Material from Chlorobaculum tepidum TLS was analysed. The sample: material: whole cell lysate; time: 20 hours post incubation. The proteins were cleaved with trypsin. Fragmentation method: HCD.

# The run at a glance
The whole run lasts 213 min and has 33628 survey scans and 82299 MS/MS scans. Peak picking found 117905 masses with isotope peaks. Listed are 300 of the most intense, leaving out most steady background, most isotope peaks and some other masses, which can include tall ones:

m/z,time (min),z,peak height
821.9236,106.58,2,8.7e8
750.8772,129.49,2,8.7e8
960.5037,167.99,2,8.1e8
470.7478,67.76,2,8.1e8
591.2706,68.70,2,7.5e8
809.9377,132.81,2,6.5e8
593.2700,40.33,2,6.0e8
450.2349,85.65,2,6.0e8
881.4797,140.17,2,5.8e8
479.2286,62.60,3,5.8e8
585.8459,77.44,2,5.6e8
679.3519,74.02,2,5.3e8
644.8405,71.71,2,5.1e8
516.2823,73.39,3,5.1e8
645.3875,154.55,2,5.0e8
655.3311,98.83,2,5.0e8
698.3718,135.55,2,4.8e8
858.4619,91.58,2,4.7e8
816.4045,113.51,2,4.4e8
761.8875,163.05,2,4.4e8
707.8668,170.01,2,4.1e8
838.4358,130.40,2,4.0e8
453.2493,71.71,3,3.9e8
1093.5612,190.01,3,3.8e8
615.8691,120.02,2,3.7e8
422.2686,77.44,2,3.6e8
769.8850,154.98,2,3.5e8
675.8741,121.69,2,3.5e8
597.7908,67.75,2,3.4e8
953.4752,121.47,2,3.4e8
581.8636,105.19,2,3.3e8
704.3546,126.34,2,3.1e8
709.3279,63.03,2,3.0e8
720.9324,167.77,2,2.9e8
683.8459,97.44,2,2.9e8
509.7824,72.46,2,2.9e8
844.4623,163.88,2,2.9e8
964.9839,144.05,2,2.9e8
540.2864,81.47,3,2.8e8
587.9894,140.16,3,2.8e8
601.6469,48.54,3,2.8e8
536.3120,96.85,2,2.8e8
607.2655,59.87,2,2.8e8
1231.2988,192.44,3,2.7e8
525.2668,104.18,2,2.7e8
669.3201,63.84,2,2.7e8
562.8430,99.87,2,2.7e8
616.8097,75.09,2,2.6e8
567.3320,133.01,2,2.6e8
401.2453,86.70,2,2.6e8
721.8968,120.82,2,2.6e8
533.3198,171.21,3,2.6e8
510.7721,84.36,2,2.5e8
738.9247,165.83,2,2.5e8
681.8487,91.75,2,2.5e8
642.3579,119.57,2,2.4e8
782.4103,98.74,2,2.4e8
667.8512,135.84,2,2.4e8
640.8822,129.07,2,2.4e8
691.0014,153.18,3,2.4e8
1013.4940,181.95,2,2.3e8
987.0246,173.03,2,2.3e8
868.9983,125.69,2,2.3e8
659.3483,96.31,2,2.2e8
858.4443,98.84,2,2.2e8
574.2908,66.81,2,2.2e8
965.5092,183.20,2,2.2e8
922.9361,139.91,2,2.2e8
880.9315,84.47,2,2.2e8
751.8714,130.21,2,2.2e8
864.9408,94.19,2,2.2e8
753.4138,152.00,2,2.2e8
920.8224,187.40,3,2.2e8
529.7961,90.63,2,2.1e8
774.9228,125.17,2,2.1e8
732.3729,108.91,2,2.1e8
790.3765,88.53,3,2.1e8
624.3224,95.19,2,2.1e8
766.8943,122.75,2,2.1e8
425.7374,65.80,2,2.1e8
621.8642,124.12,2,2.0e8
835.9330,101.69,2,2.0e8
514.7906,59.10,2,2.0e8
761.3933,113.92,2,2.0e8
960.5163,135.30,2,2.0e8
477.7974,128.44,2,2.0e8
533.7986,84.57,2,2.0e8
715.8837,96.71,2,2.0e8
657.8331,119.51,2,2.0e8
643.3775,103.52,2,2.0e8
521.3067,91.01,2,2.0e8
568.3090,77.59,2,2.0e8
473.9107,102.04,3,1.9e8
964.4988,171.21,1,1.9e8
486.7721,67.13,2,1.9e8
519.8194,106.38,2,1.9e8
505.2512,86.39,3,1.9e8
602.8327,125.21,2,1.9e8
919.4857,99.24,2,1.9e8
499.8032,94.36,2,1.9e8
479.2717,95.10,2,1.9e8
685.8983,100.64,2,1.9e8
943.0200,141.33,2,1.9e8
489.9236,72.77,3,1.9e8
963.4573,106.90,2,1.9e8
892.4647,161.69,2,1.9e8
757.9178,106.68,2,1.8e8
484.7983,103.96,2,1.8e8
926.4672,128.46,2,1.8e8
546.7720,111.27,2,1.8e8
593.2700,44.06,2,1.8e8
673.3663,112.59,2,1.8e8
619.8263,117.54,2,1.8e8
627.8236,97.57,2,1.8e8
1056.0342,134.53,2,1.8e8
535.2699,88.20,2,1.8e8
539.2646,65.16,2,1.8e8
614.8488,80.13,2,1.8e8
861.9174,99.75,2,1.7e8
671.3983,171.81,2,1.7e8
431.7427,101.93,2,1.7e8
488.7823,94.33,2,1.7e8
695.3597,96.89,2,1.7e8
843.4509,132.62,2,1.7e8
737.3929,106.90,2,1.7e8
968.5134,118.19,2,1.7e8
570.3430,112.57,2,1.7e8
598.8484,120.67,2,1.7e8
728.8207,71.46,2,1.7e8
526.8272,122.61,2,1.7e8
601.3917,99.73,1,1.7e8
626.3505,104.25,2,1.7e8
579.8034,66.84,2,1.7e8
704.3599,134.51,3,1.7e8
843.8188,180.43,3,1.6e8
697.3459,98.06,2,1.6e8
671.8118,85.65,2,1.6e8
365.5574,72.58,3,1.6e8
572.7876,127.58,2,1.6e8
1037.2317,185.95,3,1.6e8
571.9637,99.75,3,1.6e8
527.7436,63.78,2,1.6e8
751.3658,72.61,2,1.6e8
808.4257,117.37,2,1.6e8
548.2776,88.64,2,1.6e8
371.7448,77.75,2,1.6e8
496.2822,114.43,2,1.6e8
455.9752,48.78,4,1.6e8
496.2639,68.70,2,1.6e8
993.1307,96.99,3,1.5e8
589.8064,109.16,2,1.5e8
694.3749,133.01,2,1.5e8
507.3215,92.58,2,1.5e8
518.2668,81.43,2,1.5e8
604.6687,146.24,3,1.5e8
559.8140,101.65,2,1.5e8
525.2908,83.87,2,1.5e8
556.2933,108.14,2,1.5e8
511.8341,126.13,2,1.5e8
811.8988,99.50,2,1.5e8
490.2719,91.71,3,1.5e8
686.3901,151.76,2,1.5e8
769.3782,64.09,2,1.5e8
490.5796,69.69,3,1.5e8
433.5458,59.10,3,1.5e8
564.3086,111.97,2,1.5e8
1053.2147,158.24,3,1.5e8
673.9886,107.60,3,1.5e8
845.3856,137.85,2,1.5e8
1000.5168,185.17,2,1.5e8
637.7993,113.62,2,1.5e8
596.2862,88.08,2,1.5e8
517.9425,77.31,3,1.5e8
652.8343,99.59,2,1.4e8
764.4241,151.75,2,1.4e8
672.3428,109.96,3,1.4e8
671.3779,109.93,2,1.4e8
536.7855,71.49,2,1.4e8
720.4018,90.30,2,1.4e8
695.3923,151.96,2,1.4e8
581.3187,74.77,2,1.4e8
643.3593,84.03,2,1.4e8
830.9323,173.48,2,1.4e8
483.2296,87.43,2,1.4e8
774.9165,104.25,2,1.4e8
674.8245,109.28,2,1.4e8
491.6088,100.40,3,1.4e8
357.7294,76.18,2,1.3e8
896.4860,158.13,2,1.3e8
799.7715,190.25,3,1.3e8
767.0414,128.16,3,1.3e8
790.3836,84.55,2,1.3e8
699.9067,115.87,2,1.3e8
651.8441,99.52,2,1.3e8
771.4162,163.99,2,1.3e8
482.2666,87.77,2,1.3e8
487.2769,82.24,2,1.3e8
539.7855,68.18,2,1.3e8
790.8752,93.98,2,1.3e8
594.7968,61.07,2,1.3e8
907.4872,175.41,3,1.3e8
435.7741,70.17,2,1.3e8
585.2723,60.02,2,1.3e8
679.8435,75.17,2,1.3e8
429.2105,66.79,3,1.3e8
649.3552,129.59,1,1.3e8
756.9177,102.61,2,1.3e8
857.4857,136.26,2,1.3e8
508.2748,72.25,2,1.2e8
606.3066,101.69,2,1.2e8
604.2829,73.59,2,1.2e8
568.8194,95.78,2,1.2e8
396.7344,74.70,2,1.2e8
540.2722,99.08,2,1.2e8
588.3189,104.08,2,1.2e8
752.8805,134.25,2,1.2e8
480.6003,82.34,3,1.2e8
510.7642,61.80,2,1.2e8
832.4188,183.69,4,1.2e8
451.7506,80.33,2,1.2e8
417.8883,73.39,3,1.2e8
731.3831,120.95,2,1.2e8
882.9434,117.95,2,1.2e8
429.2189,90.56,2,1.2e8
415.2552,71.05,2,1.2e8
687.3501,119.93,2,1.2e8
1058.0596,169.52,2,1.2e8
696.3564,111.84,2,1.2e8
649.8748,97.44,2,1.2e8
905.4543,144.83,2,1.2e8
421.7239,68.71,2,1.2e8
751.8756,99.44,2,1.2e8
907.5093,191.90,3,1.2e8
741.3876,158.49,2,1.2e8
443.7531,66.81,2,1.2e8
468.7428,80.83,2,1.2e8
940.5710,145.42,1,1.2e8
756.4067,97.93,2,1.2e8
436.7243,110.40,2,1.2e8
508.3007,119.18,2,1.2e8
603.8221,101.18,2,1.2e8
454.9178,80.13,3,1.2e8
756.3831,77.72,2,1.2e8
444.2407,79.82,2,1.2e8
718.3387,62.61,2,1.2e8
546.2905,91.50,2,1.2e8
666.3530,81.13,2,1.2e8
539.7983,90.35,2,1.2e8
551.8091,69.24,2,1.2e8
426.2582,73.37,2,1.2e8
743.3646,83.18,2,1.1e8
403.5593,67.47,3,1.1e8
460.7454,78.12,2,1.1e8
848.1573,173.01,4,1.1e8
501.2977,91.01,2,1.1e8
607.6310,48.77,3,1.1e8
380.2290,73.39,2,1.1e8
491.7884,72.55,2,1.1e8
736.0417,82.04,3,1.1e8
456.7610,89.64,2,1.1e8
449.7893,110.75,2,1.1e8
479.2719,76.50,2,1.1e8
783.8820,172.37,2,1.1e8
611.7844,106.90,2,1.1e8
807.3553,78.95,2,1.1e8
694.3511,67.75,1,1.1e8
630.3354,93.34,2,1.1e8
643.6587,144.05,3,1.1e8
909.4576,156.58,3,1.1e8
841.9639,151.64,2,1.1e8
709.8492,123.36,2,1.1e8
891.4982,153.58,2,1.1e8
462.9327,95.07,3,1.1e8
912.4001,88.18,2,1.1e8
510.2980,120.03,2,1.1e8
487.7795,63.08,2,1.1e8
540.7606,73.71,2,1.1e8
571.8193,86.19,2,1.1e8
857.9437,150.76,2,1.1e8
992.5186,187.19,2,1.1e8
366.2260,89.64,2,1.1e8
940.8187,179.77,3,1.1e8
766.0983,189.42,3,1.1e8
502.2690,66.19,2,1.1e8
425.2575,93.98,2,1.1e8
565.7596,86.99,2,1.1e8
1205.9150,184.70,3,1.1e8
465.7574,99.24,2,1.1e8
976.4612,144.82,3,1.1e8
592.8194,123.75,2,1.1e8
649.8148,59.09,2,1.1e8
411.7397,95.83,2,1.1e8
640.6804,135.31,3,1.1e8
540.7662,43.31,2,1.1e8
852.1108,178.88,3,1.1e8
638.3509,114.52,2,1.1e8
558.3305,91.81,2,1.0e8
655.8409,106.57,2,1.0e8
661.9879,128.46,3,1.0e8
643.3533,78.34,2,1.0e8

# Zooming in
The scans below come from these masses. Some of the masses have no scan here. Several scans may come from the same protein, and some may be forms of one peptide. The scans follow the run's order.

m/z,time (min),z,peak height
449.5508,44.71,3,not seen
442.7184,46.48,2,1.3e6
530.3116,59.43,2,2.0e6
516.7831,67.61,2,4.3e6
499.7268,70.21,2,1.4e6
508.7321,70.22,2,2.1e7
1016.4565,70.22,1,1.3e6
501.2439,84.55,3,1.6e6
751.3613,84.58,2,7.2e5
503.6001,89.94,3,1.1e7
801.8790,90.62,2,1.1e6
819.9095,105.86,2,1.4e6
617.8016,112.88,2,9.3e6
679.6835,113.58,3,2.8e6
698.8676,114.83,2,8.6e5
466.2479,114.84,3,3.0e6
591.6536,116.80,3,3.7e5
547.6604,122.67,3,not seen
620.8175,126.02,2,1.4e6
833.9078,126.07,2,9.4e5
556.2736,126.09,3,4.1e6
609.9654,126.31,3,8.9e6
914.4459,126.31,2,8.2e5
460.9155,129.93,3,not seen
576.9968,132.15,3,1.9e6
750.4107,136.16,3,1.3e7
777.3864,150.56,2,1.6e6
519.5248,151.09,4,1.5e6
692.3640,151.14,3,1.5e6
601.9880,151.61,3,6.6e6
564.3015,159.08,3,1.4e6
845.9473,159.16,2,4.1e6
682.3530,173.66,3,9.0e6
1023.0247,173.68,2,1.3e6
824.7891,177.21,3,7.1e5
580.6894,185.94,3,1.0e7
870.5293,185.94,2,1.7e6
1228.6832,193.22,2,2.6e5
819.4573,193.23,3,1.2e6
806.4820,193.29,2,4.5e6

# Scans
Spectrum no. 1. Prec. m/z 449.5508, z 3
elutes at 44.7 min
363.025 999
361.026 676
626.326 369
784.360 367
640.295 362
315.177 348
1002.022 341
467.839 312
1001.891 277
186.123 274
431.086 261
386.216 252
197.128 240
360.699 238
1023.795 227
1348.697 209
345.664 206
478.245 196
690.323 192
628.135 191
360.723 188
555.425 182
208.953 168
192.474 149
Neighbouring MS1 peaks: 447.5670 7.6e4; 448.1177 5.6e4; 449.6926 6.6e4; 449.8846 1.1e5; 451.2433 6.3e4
Ranked matches:
1. QLGKDDPDVM(ox)GR (60%)
Labelled peaks: 478.245 y4, 690.323 y6, 345.664 y6^2+, 315.177 y3-64, 626.326 y6-64, 640.295 b6-17

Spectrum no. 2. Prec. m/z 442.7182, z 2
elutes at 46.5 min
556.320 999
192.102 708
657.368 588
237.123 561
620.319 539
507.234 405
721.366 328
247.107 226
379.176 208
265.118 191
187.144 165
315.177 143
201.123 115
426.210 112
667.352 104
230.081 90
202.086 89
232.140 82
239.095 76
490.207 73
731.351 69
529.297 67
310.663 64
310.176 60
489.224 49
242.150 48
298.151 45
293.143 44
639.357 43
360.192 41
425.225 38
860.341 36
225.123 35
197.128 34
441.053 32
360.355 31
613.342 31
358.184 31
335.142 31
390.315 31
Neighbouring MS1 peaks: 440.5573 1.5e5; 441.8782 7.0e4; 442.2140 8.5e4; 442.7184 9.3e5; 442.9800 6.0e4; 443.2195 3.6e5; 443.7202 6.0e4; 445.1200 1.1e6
Ranked matches:
1. YTLQM(ox)GR (99%)
Labelled peaks: 232.140 y2, 379.176 y3, 507.234 y4, 620.319 y5, 310.663 y5^2+, 721.366 y6, 265.118 b2, 315.177 y3-64, 489.224 y4-18, 490.207 y4-17, 556.320 y5-64, 657.368 y6-64, 247.107 b2-18, 360.192 b3-18, 237.123 a2, 242.150 LQ internal

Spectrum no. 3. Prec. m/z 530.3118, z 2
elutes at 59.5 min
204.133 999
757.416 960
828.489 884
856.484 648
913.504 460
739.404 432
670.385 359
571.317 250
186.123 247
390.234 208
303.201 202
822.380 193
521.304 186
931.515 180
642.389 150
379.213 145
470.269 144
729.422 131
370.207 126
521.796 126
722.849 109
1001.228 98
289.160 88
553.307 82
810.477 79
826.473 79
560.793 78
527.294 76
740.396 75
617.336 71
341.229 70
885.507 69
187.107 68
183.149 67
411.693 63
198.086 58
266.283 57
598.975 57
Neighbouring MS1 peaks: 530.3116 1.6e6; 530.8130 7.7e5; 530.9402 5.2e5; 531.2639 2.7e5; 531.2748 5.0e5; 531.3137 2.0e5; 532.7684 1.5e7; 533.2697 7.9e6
Ranked matches:
1. RALETVSVGK (99%)
Labelled peaks: 204.133 y2, 303.201 y3, 390.234 y4, 341.229 b3, 470.269 b4, 571.317 b5, 670.385 b6, 757.416 b7, 379.213 b7^2+, 856.484 b8, 913.504 b9, 186.123 y2-18, 187.107 y2-17, 885.507 y9-18, 553.307 b5-18, 739.404 b7-18, 740.396 b7-17, 370.207 b7-18^2+, 642.389 a6, 729.422 a7, 828.489 a8, 521.304 p-18^2+, 521.796 p-17^2+

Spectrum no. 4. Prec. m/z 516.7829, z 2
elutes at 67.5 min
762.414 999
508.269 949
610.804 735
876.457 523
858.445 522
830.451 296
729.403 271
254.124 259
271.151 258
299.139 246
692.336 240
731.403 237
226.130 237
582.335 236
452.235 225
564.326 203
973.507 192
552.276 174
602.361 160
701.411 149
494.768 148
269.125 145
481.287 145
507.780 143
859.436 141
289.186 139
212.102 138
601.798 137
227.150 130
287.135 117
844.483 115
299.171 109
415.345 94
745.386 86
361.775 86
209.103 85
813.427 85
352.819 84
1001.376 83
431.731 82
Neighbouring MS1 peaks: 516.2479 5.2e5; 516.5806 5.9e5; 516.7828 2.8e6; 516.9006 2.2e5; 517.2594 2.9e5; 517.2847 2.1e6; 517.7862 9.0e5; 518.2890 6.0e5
Ranked matches:
1. RNPITFER (99%)
Labelled peaks: 552.276 y4, 762.414 y6, 876.457 y7, 271.151 b2, 481.287 b4, 582.335 b5, 729.403 b6, 858.445 b7, 287.135 y2-17, 745.386 y6-17, 859.436 y7-17, 254.124 b2-17, 564.326 b5-18, 701.411 a6, 830.451 a7, 507.780 p-18^2+, 508.269 p-17^2+, 212.102 NP internal

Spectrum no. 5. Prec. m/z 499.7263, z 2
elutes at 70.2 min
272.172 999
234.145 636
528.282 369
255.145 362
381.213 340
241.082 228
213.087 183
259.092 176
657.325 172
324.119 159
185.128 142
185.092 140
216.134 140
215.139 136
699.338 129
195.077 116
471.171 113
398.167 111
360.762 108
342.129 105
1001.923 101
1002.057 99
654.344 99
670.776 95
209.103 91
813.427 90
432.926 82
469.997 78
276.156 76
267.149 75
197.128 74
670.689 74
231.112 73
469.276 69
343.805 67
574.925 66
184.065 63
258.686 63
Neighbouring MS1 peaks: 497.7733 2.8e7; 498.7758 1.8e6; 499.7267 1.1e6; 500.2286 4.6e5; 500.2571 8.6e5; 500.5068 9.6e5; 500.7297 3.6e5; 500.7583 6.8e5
Ranked matches:
1. (pyro)-ETEEFFSK (75%)
Labelled peaks: 234.145 y2, 381.213 y3, 528.282 y4, 657.325 y5, 213.087 b2, 342.129 b3, 471.171 b4, 216.134 y2-18, 195.077 b2-18, 324.119 b3-18, 185.092 a2

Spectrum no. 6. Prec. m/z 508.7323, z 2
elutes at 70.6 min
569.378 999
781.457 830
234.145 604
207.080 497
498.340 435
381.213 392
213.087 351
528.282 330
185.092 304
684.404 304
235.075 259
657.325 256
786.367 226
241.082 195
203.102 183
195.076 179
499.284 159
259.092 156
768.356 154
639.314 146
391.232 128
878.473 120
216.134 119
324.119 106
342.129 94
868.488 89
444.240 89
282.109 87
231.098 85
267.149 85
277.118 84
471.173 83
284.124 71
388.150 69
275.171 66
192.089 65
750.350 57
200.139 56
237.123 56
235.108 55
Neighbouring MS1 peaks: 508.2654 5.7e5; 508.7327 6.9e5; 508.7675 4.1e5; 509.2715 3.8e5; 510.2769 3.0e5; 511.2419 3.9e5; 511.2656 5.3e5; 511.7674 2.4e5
Ranked matches:
1. ETEEFFSK (99%)
Labelled peaks: 234.145 y2, 381.213 y3, 528.282 y4, 657.325 y5, 786.367 y6, 231.098 b2, 216.134 y2-18, 639.314 y5-18, 768.356 y6-18, 213.087 b2-18, 342.129 b3-18, 471.173 b4-18, 203.102 a2
Probable co-eluting peptide: M(ox)SPDAPIIR, charge 2, m/z 508.27; its peaks: 235.075 b2, 498.340 y4, 569.378 y5, 684.404 y6, 781.457 y7, 868.488 y8

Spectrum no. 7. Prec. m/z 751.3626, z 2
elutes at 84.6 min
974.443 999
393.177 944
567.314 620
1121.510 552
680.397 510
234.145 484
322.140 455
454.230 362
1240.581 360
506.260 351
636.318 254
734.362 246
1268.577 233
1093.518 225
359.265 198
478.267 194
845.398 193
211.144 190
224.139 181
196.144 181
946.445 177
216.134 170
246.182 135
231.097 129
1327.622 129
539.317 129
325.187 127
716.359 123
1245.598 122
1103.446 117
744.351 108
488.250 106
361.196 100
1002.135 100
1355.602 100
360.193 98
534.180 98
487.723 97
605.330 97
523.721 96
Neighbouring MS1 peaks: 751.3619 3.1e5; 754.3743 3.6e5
Ranked matches:
1. TEVRETEEFFSK (99%)
Labelled peaks: 234.145 y2, 636.318 y10^2+, 231.097 b2, 716.359 b6, 845.398 b7, 974.443 b8, 487.723 b8^2+, 1121.510 b9, 1268.577 b10, 1355.602 b11, 216.134 y2-18, 946.445 a8, 1093.518 a9, 1240.581 a10, 1327.622 a11

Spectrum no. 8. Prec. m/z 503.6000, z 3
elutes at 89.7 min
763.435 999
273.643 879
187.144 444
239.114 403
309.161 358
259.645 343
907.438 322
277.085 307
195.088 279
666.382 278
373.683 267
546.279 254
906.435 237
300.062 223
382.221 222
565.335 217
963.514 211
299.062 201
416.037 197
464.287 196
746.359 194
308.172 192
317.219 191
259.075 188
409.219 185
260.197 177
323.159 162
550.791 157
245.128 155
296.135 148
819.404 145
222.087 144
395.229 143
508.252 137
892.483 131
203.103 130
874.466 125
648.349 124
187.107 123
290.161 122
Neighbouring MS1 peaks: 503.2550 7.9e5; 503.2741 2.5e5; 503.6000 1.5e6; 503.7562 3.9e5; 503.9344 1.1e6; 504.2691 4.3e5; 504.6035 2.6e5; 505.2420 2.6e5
Ranked matches:
1. THGIHAEPTTFGLK (99%)
Labelled peaks: 260.197 y2, 317.219 y3, 464.287 y4, 565.335 y5, 666.382 y6, 763.435 y7, 382.221 y7^2+, 892.483 y8, 963.514 y9, 550.791 y10^2+, 239.114 b2, 296.135 b3, 409.219 b4, 546.279 b5, 273.643 b5^2+, 309.161 b6^2+, 746.359 b7, 373.683 b7^2+, 874.466 y8-18, 195.088 HG internal, 203.103 TT internal, 308.172 HGI internal

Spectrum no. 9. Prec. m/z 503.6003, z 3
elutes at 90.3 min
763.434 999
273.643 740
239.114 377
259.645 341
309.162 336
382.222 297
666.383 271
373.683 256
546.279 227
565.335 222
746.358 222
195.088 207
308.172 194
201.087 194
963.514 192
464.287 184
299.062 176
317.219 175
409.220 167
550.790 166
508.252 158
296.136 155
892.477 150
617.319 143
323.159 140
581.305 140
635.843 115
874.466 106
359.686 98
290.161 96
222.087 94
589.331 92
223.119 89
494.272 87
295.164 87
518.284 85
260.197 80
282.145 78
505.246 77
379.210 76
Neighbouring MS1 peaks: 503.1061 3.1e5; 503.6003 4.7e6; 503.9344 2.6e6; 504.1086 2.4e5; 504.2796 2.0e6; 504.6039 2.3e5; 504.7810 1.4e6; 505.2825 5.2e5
Same precursor as scan 8. Shared peaks include that scan's y4, y5, y6, y7, y7^2+, y8, y9 and y10^2+.
Ranked matches:
1. THGIHAEPTTFGLK (99%)
Labelled peaks: 260.197 y2, 317.219 y3, 464.287 y4, 565.335 y5, 666.383 y6, 763.434 y7, 382.222 y7^2+, 892.477 y8, 963.514 y9, 550.790 y10^2+, 635.843 y12^2+, 239.114 b2, 296.136 b3, 409.220 b4, 546.279 b5, 273.643 b5^2+, 617.319 b6, 309.162 b6^2+, 746.358 b7, 373.683 b7^2+, 874.466 y8-18, 518.284 a5, 195.088 HG internal, 201.087 AE internal, 308.172 HGI internal, 379.210 GIHA internal

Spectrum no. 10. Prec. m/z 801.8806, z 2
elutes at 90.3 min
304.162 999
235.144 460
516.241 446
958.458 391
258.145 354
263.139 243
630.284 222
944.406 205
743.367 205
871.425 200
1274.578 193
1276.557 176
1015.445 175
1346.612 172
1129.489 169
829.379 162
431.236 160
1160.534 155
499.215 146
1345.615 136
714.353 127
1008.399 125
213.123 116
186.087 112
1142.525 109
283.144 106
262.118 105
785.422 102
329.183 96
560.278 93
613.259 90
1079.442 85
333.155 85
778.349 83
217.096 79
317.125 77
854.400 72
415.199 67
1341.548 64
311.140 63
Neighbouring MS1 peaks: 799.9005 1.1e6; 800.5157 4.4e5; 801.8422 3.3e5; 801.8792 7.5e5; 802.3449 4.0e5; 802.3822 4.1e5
Ranked matches: no reliable match
Part of the spectrum fits: VYFNADDAM(ox)EANAR, charge 2, m/z 801.85; its peaks: 263.139 b2, 431.236 y4, 560.278 y5, 778.349 y7, 1008.399 y9, 1079.442 y10

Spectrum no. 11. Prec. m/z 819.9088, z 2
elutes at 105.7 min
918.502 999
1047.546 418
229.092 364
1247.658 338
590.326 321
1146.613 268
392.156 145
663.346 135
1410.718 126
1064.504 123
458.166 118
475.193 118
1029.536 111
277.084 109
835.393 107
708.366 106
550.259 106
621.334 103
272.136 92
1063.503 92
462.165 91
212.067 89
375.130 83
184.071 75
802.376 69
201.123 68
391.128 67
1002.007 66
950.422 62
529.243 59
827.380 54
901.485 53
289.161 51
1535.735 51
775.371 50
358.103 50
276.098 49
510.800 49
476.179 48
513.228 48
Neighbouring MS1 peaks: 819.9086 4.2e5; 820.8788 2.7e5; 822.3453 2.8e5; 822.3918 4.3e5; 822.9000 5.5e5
Ranked matches:
1. NNYTVEPLSPVSYR (99%)
Labelled peaks: 621.334 y5, 708.366 y6, 918.502 y8, 1047.546 y9, 1146.613 y10, 1247.658 y11, 1410.718 y12, 229.092 b2, 392.156 b3, 1029.536 y9-18, 212.067 b2-17, 375.130 b3-17, 475.193 b4-18, 476.179 b4-17, 201.123 TV internal

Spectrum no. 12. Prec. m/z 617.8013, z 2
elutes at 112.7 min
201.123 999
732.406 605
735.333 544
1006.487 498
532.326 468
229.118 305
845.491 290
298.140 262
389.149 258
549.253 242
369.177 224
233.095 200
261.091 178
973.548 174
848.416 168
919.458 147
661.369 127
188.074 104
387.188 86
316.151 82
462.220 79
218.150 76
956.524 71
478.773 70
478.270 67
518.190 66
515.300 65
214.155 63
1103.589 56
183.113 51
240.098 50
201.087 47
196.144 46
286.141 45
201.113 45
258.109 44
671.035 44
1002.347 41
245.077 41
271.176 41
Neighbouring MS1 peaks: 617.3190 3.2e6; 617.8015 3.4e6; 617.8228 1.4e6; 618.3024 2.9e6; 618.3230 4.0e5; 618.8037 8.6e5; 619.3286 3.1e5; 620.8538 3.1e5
Ranked matches:
1. DISAIWSDEAK (99%)
Labelled peaks: 218.150 y2, 462.220 y4, 549.253 y5, 735.333 y6, 848.416 y7, 919.458 y8, 1006.487 y9, 229.118 b2, 316.151 b3, 387.188 b4, 298.140 b3-18, 369.177 b4-18, 201.123 a2, 201.087 EA internal, 245.077 DE internal, 518.190 WSDE internal
Probable co-eluting peptide: MEQIAEPFIR, charge 2, m/z 617.32; its peaks: 261.091 b2, 389.149 b3, 532.326 y4, 661.369 y5, 732.406 y6, 845.491 y7, 973.548 y8

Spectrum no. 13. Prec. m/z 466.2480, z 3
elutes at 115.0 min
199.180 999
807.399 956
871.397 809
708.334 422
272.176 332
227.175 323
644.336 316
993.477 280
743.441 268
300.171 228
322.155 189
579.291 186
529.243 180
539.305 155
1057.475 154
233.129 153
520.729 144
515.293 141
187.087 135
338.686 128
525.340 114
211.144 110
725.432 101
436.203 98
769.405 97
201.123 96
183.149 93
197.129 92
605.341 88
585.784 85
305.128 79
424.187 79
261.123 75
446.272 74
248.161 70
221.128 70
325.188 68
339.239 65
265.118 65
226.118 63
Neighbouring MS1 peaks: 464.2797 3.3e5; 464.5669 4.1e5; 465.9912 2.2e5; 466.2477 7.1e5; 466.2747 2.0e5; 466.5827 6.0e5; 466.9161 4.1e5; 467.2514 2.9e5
Ranked matches:
1. LLLWYEEM(ox)KR (98%)
Labelled peaks: 579.291 y4, 708.334 y5, 871.397 y6, 436.203 y6^2+, 1057.475 y7, 529.243 y7^2+, 585.784 y8^2+, 227.175 b2, 515.293 y4-64, 644.336 y5-64, 807.399 y6-64, 993.477 y7-64, 520.729 y7-17^2+, 199.180 a2, 272.176 LW-28 internal, 300.171 LW internal

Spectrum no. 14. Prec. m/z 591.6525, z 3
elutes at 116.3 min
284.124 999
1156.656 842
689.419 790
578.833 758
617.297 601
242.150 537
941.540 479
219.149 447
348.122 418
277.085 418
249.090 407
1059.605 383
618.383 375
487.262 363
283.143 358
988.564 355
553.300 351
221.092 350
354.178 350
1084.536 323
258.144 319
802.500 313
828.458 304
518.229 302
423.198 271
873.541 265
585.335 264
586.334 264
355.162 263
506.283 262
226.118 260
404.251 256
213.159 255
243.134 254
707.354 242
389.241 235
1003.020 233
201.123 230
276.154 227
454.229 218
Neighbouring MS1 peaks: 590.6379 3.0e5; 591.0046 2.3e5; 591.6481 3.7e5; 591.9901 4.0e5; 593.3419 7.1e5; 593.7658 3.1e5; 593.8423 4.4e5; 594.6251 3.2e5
Ranked matches:
1. M(ox)EAGIVPADALATIKEK (99%)
Labelled peaks: 276.154 y2, 404.251 y3, 618.383 y5, 689.419 y6, 802.500 y7, 873.541 y8, 988.564 y9, 1059.605 y10, 1156.656 y11, 578.833 y11^2+, 277.085 b2, 348.122 b3, 518.229 b5, 617.297 b6, 1084.536 b11, 258.144 y2-18, 284.124 b3-64, 454.229 b5-64, 553.300 b6-64, 249.090 a2, 213.159 IV internal, 242.150 AGI internal, 355.162 PADA internal

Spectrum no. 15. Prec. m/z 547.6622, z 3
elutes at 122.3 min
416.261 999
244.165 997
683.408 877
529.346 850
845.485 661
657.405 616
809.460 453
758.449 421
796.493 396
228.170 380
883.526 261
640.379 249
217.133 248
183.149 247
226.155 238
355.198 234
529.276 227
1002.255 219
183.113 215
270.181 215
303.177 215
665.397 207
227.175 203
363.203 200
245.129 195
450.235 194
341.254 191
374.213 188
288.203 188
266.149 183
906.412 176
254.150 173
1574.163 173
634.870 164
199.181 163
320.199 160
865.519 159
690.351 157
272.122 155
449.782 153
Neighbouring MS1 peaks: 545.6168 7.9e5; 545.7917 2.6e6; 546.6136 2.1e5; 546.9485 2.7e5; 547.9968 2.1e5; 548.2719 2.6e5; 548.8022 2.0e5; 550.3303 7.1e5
Ranked matches:
1. LGLKPSSISTQILQR (99%)
Labelled peaks: 303.177 y2, 416.261 y3, 529.346 y4, 657.405 y5, 758.449 y6, 845.485 y7, 683.408 b7, 796.493 b8, 883.526 b9, 640.379 y5-17, 665.397 b7-18, 865.519 b9-18, 199.181 IL-28 internal, 226.155 KP internal, 227.175 IL internal, 272.122 PSS internal

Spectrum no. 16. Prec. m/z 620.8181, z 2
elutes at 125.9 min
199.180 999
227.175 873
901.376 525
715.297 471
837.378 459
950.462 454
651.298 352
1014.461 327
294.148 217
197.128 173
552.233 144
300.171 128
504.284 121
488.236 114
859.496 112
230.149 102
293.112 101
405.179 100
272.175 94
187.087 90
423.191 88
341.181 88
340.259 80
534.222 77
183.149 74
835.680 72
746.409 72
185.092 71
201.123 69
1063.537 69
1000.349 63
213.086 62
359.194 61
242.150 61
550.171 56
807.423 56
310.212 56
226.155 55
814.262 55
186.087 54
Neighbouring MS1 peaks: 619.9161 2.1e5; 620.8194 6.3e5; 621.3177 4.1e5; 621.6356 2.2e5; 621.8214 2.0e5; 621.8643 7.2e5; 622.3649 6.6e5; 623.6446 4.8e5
Relative to scan 13, this peptide measures about 156.10 Da lighter. Recurring here: that scan's b2. Shifted by that mass: scan 13's y4 to 423.191 (y3 here), y5 to 552.233 (y4 here), y6 to 715.297 (y5 here), y7 to 901.376 (y6 here).
Ranked matches:
1. LLLWYEEM(ox)K (99%)
Labelled peaks: 294.148 y2, 423.191 y3, 552.233 y4, 715.297 y5, 901.376 y6, 1014.461 y7, 227.175 b2, 340.259 b3, 230.149 y2-64, 359.194 y3-64, 405.179 y3-18, 488.236 y4-64, 534.222 y4-18, 651.298 y5-64, 837.378 y6-64, 950.462 y7-64, 199.180 a2, 272.175 LW-28 internal, 293.112 YE internal, 300.171 LW internal

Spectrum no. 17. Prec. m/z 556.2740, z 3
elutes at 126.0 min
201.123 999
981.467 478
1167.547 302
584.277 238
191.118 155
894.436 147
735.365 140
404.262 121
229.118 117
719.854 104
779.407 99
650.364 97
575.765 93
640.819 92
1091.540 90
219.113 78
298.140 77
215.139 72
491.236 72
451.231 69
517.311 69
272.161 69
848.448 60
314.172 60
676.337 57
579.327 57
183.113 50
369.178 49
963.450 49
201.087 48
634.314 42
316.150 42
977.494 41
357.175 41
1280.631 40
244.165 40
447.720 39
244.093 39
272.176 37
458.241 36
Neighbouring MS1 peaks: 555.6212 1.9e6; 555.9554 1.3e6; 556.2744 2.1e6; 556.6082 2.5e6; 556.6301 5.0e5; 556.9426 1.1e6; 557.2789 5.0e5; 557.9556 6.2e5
Against scan 12, this peptide measures about 432.21 Da heavier. The peaks in common include scan 12's b2 and b3. Shifted by that mass: that scan's y2 to 650.364 (y5 here), y4 to 894.436 (y7 here), y5 to 981.467 (y8 here), y6 to 1167.547 (y9 here), y7 to 1280.631 (y10 here).
Ranked matches:
1. DISAIWSDEAKFER (99%)
Labelled peaks: 451.231 y3, 579.327 y4, 650.364 y5, 779.407 y6, 894.436 y7, 447.720 y7^2+, 981.467 y8, 491.236 y8^2+, 1167.547 y9, 584.277 y9^2+, 1280.631 y10, 640.819 y10^2+, 676.337 y11^2+, 719.854 y12^2+, 229.118 b2, 316.150 b3, 963.450 y8-18, 575.765 y9-17^2+, 298.140 b3-18, 369.178 b4-18, 201.123 a2, 201.087 EA internal, 272.161 ISA internal, 458.241 SAIW internal
Probable co-eluting peptide: FAELINEITDDTRK, charge 3, m/z 555.62; its peaks: 219.113 b2, 404.262 y3, 634.314 y5, 735.365 y6, 848.448 y7, 977.494 y8, 1091.540 y9

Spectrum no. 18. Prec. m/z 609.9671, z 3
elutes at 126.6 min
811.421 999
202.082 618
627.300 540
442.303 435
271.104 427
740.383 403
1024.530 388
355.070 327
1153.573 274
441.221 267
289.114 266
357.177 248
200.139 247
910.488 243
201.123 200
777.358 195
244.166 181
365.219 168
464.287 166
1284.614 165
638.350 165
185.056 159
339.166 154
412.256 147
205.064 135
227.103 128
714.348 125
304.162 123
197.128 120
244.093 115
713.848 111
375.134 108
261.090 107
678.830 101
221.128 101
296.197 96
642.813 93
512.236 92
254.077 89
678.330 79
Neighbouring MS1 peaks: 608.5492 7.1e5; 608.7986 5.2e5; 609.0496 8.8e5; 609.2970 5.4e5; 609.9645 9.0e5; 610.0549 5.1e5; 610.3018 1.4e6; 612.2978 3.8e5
Ranked matches:
1. SNSIAAMENVALWHER (99%)
Labelled peaks: 304.162 y2, 441.221 y3, 627.300 y4, 740.383 y5, 811.421 y6, 910.488 y7, 1024.530 y8, 1153.573 y9, 1284.614 y10, 642.813 y10^2+, 678.330 y11^2+, 713.848 y12^2+, 202.082 b2, 289.114 b3, 185.056 b2-17, 271.104 b3-18, 201.123 SI internal, 244.093 EN internal, 261.090 ME internal, 375.134 MEN internal, 678.830 y11^2+ isotope, 714.348 y12^2+ isotope

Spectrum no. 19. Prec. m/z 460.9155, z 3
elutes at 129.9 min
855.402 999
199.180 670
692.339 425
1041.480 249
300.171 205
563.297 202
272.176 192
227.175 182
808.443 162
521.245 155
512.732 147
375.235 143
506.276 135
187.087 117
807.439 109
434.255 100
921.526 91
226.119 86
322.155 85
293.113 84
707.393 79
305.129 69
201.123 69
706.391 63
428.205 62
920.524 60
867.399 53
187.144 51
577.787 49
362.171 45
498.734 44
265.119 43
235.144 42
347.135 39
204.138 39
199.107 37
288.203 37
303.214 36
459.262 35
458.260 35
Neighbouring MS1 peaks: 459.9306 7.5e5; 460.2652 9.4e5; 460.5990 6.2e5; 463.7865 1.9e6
Against scan 13, the neutral mass is about 16.00 Da lighter. The peaks in common include that scan's b2. Shifted by that mass, divided by the ion's charge: scan 13's y4 to 563.297, y5 to 692.339, y6 to 855.402, y6^2+ to 428.205, y7 to 1041.480.
Ranked matches:
1. LLLWYEEMKR (99%)
Labelled peaks: 303.214 y2, 434.255 y3, 563.297 y4, 692.339 y5, 855.402 y6, 428.205 y6^2+, 1041.480 y7, 521.245 y7^2+, 577.787 y8^2+, 227.175 b2, 512.732 y7-17^2+, 199.180 a2, 265.119 YE-28 internal, 272.176 LW-28 internal, 293.113 YE internal, 300.171 LW internal
Probable co-eluting peptide: ITDKLTSLMSLR, charge 3, m/z 459.93; its peaks: 288.203 y2, 375.235 y3, 458.260 b4, 506.276 y4, 706.391 y6, 807.439 y7, 920.524 y8

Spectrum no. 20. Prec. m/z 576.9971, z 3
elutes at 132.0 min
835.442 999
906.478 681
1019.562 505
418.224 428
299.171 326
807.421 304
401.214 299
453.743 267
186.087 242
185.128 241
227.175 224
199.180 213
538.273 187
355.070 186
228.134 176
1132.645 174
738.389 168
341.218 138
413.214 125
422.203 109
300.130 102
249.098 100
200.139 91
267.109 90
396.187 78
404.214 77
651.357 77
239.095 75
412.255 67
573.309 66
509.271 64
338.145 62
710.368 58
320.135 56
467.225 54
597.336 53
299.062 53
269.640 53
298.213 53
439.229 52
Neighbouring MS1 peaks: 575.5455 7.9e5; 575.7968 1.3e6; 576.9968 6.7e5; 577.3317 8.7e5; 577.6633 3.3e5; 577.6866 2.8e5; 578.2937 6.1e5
Ranked matches:
1. ALNANLLIAPSLHPER (98%)
Labelled peaks: 401.214 y3, 538.273 y4, 269.640 y4^2+, 651.357 y5, 738.389 y6, 835.442 y7, 418.224 y7^2+, 906.478 y8, 453.743 y8^2+, 1019.562 y9, 1132.645 y10, 185.128 b2, 299.171 b3, 597.336 b6, 467.225 b5-17, 186.087 NA internal, 199.180 LL-28 internal, 200.139 LN-28 internal, 227.175 LL internal, 228.134 LN internal, 298.213 LIA internal, 300.130 NAN internal, 341.218 NLL internal, 412.255 ANLL internal, 413.214 LNAN internal

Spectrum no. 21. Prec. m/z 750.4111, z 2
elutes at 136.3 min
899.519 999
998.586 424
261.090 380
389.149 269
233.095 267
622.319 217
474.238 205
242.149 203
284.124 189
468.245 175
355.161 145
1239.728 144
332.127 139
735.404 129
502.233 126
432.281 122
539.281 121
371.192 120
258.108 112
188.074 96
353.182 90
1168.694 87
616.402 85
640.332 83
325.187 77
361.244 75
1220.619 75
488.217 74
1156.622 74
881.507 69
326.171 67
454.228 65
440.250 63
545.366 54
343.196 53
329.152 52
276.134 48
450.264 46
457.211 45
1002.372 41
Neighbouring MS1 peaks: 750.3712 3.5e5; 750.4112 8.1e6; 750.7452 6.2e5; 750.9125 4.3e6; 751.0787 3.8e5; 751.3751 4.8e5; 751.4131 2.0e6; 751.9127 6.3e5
Ranked matches:
1. MEAGIVPADALATIK (99%)
Labelled peaks: 361.244 y3, 432.281 y4, 545.366 y5, 616.402 y6, 899.519 y9, 450.264 y9^2+, 998.586 y10, 1168.694 y12, 1239.728 y13, 261.090 b2, 332.127 b3, 389.149 b4, 502.233 b5, 881.507 y9-18, 233.095 a2, 474.238 a5, 242.149 AGI internal, 258.108 EAG internal, 284.124 PAD internal, 355.161 PADA internal, 371.192 EAGI internal, 468.245 PADAL internal, 539.281 PADALA internal

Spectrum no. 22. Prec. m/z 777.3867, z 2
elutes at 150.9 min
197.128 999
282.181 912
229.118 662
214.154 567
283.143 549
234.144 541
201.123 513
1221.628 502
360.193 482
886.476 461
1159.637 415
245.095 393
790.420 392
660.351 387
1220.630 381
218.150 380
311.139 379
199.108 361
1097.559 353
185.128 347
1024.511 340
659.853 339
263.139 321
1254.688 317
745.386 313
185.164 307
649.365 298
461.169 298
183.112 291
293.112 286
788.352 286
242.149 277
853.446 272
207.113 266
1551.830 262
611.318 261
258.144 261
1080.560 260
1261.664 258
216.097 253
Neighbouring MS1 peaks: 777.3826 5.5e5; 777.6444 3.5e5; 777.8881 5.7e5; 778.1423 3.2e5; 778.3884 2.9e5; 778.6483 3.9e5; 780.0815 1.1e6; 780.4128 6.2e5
Ranked matches:
1. EYFEVSPEWVIR (60%)
Labelled peaks: 886.476 y7, 1261.664 y10, 293.112 b2, 1097.559 y9-17

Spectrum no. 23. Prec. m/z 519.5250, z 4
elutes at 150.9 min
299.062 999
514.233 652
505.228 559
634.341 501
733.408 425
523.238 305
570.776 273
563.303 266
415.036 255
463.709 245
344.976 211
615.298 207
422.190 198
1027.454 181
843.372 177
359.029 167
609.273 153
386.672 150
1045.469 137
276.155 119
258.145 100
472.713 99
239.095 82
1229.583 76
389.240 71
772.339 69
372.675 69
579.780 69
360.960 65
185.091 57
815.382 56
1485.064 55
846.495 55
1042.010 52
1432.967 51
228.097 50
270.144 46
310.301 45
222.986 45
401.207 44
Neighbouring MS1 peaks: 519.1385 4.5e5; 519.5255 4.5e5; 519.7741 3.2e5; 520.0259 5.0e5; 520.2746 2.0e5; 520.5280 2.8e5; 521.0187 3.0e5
Ranked matches:
1. DRHAEYATTLAIVASSIEK (99%)
Labelled peaks: 276.155 y2, 389.240 y3, 563.303 y5, 634.341 y6, 733.408 y7, 846.495 y8, 609.273 b5, 772.339 b6, 386.672 b6^2+, 843.372 b7, 422.190 b7^2+, 472.713 b8^2+, 1045.469 b9, 523.238 b9^2+, 579.780 b10^2+, 1229.583 b11, 615.298 b11^2+, 258.145 y2-18, 463.709 b8-18^2+, 1027.454 b9-18, 514.233 b9-18^2+, 570.776 b10-18^2+, 815.382 a7

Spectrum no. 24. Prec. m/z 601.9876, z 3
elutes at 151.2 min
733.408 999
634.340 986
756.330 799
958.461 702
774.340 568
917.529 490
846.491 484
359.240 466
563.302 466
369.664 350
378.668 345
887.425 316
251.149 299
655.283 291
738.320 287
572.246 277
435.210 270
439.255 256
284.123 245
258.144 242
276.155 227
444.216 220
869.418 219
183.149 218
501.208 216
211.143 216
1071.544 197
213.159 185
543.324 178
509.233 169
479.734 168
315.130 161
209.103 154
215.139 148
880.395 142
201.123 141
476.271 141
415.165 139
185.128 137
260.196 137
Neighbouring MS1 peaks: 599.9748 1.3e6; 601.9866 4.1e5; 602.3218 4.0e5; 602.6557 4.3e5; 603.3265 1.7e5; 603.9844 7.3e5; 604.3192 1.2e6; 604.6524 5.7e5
Compared with scan 23, the neutral mass is about 271.13 Da lighter. Recurring here: scan 23's y2, y5, y6, y7 and y8. Shifted by that mass, divided by the ion's charge: that scan's b6 to 501.208 (b4 here), b7 to 572.246 (b5 here), b9 to 774.340 (b7 here), b10^2+ to 444.216 (b8^2+ here), b11 to 958.461 (b9 here).
Ranked matches:
1. HAEYATTLAIVASSIEK (99%)
Labelled peaks: 276.155 y2, 476.271 y4, 563.302 y5, 634.340 y6, 733.408 y7, 846.491 y8, 917.529 y9, 209.103 b2, 501.208 b4, 572.246 b5, 774.340 b7, 887.425 b8, 444.216 b8^2+, 958.461 b9, 479.734 b9^2+, 1071.544 b10, 258.144 y2-18, 655.283 b6-18, 756.330 b7-18, 378.668 b7-18^2+, 869.418 b8-18, 435.210 b8-18^2+, 185.128 LA internal, 201.123 SI internal, 213.159 IV internal, 215.139 TL internal

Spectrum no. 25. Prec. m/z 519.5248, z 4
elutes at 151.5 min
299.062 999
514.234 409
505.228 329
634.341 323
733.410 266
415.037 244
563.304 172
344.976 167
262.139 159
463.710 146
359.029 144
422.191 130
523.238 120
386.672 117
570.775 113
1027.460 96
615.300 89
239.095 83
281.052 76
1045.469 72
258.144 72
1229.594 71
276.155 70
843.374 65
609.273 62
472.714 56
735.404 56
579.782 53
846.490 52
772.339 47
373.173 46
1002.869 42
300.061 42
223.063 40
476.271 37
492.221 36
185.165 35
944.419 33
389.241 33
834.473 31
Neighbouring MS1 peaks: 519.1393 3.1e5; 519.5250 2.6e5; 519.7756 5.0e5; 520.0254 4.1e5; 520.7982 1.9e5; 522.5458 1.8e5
Same precursor as scan 23. Recurring here: scan 23's b11, b11^2+, y2, y3, y5, y6, y7 and y8.
Ranked matches:
1. DRHAEYATTLAIVASSIEK (99%)
Labelled peaks: 276.155 y2, 389.241 y3, 476.271 y4, 563.304 y5, 634.341 y6, 733.410 y7, 846.490 y8, 609.273 b5, 772.339 b6, 386.672 b6^2+, 843.374 b7, 422.191 b7^2+, 944.419 b8, 472.714 b8^2+, 1045.469 b9, 523.238 b9^2+, 579.782 b10^2+, 1229.594 b11, 615.300 b11^2+, 258.144 y2-18, 463.710 b8-18^2+, 1027.460 b9-18, 514.234 b9-18^2+, 570.775 b10-18^2+

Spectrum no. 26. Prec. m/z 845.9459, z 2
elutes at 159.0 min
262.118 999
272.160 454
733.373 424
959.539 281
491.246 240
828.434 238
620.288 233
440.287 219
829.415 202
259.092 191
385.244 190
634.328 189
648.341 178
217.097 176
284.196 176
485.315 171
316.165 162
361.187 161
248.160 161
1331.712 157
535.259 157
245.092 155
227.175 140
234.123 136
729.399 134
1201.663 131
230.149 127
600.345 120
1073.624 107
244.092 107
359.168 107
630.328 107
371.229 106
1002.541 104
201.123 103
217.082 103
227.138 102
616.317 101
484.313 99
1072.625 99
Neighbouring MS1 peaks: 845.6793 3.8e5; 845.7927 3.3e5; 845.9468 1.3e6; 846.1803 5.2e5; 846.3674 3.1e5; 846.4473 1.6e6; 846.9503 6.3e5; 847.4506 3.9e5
Ranked matches:
1. FNVEEILIIENETK (99%)
Labelled peaks: 248.160 y2, 491.246 y4, 620.288 y5, 733.373 y6, 959.539 y8, 1072.625 y9, 1201.663 y10, 262.118 b2, 361.187 b3, 230.149 y2-18, 245.092 b2-17, 234.123 a2, 227.175 IL internal, 244.092 EN internal, 259.092 EE internal, 1073.624 y9 isotope

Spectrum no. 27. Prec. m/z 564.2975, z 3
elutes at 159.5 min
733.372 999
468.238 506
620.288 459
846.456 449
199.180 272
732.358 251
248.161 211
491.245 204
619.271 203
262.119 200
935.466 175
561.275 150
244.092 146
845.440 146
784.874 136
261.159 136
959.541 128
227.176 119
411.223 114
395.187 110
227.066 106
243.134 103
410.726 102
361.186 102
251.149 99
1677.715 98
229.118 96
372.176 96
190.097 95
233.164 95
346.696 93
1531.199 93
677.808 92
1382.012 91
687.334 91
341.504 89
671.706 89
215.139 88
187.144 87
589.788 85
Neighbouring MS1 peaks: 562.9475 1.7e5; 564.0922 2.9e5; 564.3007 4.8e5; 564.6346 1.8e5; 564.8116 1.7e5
Same neutral mass as scan 26, at another charge. Shared peaks include that scan's b2, b3, y2, y4, y5, y6 and y8.
Ranked matches:
1. FNVEEILIIENETK (90%)
Labelled peaks: 248.161 y2, 491.245 y4, 620.288 y5, 733.372 y6, 846.456 y7, 959.541 y8, 262.119 b2, 361.186 b3, 619.271 b5, 732.358 b6, 845.440 b7, 199.180 IL-28 internal, 215.139 EI-28 internal, 227.176 IL internal, 229.118 VE internal, 243.134 EI internal, 244.092 EN internal, 372.176 EEI internal

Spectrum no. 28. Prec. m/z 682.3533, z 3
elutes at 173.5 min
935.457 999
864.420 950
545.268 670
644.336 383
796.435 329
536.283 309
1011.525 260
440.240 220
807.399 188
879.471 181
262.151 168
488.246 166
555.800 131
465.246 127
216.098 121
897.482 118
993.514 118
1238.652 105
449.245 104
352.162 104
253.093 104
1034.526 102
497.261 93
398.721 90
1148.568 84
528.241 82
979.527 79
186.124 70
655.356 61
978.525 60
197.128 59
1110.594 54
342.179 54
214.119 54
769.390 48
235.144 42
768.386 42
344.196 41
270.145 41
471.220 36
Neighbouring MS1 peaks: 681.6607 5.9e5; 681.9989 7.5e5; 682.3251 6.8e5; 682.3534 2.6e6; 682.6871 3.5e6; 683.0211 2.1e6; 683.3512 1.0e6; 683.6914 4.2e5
Ranked matches:
1. HDVIAFLTNVAGYVGPESR (99%)
Labelled peaks: 262.151 y2, 488.246 y4, 545.268 y5, 644.336 y6, 807.399 y7, 864.420 y8, 935.457 y9, 1034.526 y10, 1148.568 y11, 253.093 b2, 352.162 b3, 465.246 b4, 536.283 b5, 342.179 b6^2+, 796.435 b7, 398.721 b7^2+, 897.482 b8, 449.245 b8^2+, 1011.525 b9, 1110.594 b10, 555.800 b10^2+, 1238.652 b12, 471.220 y4-17, 528.241 y5-17, 879.471 b8-18, 440.240 b8-18^2+, 993.514 b9-18, 497.261 b9-18^2+, 186.124 NV-28 internal, 214.119 NV internal, 216.098 TN internal

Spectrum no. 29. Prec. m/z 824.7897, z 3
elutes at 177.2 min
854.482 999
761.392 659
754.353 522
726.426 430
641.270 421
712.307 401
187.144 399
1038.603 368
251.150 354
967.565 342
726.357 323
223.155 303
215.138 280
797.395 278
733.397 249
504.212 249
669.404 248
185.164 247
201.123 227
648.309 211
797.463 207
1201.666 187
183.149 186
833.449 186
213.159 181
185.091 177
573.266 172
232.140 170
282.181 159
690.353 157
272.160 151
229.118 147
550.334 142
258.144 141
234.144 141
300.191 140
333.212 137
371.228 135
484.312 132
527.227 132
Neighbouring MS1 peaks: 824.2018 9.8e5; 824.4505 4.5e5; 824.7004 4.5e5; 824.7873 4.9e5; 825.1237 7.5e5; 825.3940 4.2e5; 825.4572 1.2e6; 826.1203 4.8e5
Ranked matches:
1. IVSLAPSLTEM(ox)LYAIGAGPQLVGR (90%)
Labelled peaks: 232.140 y2, 669.404 y6, 726.426 y7, 797.463 y8, 854.482 y9, 967.565 y10, 1038.603 y11, 1201.666 y12, 213.159 b2, 300.191 b3, 484.312 b5, 282.181 b3-18, 185.164 a2, 272.160 SLA internal, 371.228 VSLA internal

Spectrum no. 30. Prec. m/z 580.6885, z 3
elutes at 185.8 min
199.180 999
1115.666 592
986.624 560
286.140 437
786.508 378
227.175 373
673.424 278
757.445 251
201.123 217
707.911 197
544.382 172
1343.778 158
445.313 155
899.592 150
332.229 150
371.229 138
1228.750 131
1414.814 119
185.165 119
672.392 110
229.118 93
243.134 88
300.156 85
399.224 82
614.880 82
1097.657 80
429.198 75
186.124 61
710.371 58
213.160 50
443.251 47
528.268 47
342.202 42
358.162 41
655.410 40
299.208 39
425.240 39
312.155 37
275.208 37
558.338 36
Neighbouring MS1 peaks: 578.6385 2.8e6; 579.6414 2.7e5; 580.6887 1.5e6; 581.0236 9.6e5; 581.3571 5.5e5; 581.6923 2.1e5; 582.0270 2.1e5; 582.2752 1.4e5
Ranked matches:
1. IIVADIESLIEVLGKK (99%)
Labelled peaks: 275.208 y2, 332.229 y3, 445.313 y4, 544.382 y5, 673.424 y6, 786.508 y7, 899.592 y8, 986.624 y9, 1115.666 y10, 558.338 y10^2+, 1228.750 y11, 614.880 y11^2+, 1343.778 y12, 672.392 y12^2+, 1414.814 y13, 707.911 y13^2+, 757.445 y14^2+, 227.175 b2, 655.410 y6-18, 1097.657 y10-18, 199.180 a2, 185.165 IV-28 internal, 186.124 GK internal, 201.123 SL internal, 213.160 IV internal, 229.118 DI internal, 243.134 IE internal, 286.140 VAD internal, 299.208 LGK internal, 300.156 ADI internal, 342.202 IEV internal, 358.162 DIE internal, 399.224 IVAD internal, 429.198 ADIE internal, 443.251 IESL internal

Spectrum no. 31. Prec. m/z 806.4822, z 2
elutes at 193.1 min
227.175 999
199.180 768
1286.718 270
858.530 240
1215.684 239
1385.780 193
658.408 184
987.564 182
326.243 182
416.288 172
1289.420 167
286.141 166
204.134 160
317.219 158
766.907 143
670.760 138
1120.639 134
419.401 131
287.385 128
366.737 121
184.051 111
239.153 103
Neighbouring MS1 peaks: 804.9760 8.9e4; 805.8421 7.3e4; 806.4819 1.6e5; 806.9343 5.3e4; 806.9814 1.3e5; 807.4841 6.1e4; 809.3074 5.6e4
Relative to scan 30, the neutral mass is about 128.09 Da lighter. Shared peaks include that scan's b2. Moved by the same mass: scan 30's y3 to 204.134 (y2 here), y4 to 317.219 (y3 here), y5 to 416.288 (y4 here), y7 to 658.408 (y6 here), y9 to 858.530 (y8 here).
Ranked matches:
1. IIVADIESLIEVLGK (99%)
Labelled peaks: 204.134 y2, 317.219 y3, 416.288 y4, 658.408 y6, 858.530 y8, 987.564 y9, 1215.684 y11, 1286.718 y12, 1385.780 y13, 227.175 b2, 326.243 b3, 199.180 a2, 286.141 VAD internal

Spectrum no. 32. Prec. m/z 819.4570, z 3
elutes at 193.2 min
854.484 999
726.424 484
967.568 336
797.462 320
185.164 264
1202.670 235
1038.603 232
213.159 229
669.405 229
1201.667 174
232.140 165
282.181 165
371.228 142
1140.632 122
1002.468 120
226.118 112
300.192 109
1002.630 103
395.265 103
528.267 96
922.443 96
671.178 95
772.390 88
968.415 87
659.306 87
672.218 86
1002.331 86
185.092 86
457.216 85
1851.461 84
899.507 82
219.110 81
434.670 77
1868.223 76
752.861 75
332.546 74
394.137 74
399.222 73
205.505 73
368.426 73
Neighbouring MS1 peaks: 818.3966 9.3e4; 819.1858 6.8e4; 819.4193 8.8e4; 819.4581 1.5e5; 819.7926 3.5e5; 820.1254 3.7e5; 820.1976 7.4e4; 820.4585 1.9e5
Compared with scan 29, this peptide measures about 16.00 Da lighter. Shared peaks include scan 29's y2, y6, y7, y8, y9, y10, y11 and y12.
Ranked matches:
1. IVSLAPSLTEMLYAIGAGPQLVGR (90%)
Labelled peaks: 232.140 y2, 669.405 y6, 726.424 y7, 797.462 y8, 854.484 y9, 967.568 y10, 1038.603 y11, 1201.667 y12, 213.159 b2, 300.192 b3, 282.181 b3-18, 395.265 b4-18, 185.164 a2, 185.092 PS internal, 226.118 PQ internal, 371.228 VSLA internal, 399.222 PSLT internal, 528.267 PSLTE internal, 659.306 PSLTEM internal, 1202.670 y12 isotope

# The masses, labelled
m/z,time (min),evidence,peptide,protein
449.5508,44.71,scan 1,QLGKDDPDVM(ox)GR (uncertain),"TOD1/MUCI70 glycosyltransferase-like domain-containing protein (Q8KFV8), if the peptide is right"
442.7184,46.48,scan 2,YTLQM(ox)GR,purB
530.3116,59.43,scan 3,RALETVSVGK,purB
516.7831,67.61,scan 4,RNPITFER,purB
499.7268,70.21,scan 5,(pyro)-ETEEFFSK (uncertain),"purB, if the peptide is right"
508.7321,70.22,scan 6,ETEEFFSK,purB
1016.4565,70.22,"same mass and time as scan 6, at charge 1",ETEEFFSK,purB
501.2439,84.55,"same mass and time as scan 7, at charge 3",TEVRETEEFFSK,purB
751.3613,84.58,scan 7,TEVRETEEFFSK,purB
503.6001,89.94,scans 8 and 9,THGIHAEPTTFGLK,purB
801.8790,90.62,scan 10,unknown,-
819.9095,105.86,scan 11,NNYTVEPLSPVSYR,TOD1/MUCI70 glycosyltransferase-like domain-containing protein (Q8KFV8)
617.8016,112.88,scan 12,DISAIWSDEAK,purB
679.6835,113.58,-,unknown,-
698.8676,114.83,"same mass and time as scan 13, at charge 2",LLLWYEEM(ox)KR,purB
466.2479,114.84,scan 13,LLLWYEEM(ox)KR,purB
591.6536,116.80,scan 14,M(ox)EAGIVPADALATIKEK,purB
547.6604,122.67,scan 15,LGLKPSSISTQILQR,purB
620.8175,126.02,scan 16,LLLWYEEM(ox)K,purB
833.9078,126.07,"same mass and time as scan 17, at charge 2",DISAIWSDEAKFER,purB
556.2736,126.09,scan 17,DISAIWSDEAKFER,purB
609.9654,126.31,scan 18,SNSIAAMENVALWHER,purB
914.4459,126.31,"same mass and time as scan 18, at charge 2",SNSIAAMENVALWHER,purB
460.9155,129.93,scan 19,LLLWYEEMKR,purB
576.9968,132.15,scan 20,ALNANLLIAPSLHPER,TOD1/MUCI70 glycosyltransferase-like domain-containing protein (Q8KFV8)
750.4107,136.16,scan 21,MEAGIVPADALATIK,purB
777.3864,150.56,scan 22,EYFEVSPEWVIR (uncertain),"ABC transporter, periplasmic substrate-binding protein (Q8KDW4), if the peptide is right"
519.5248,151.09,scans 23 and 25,DRHAEYATTLAIVASSIEK,purB
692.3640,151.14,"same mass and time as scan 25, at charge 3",DRHAEYATTLAIVASSIEK,purB
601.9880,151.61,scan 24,HAEYATTLAIVASSIEK,purB
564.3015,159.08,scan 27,FNVEEILIIENETK,purB
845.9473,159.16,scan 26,FNVEEILIIENETK,purB
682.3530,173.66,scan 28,HDVIAFLTNVAGYVGPESR,purB
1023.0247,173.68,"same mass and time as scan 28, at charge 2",HDVIAFLTNVAGYVGPESR,purB
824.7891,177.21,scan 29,IVSLAPSLTEM(ox)LYAIGAGPQLVGR,"ABC transporter, periplasmic substrate-binding protein (Q8KDW4)"
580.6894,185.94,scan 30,IIVADIESLIEVLGKK,purB
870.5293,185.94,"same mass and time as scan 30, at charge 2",IIVADIESLIEVLGKK,purB
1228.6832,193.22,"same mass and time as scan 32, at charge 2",IVSLAPSLTEMLYAIGAGPQLVGR,"ABC transporter, periplasmic substrate-binding protein (Q8KDW4)"
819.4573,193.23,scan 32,IVSLAPSLTEMLYAIGAGPQLVGR,"ABC transporter, periplasmic substrate-binding protein (Q8KDW4)"
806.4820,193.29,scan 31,IIVADIESLIEVLGK,purB

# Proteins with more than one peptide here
- Scans 2, 3, 4, 6, 7, 8, 9, 12, 13, 14, 15, 16, 17, 18, 19, 21, 23, 24, 25, 26, 27, 28, 30 and 31: 20 peptides of Adenylosuccinate lyase (purB, Q8KDQ6). These scans cover residues 9-22, 35-51, 54-86, 112-127, 133-163, 170-179, 202-235, 246-257, 269-276 and 286-301 of its 434 residues. Scan 5 may belong here too.
- Scans 11 and 20: 2 peptides of TOD1/MUCI70 glycosyltransferase-like domain-containing protein (CT0212, Q8KFV8). These scans cover residues 103-118 and 201-214 of its 285 residues. Scan 1 may belong here too.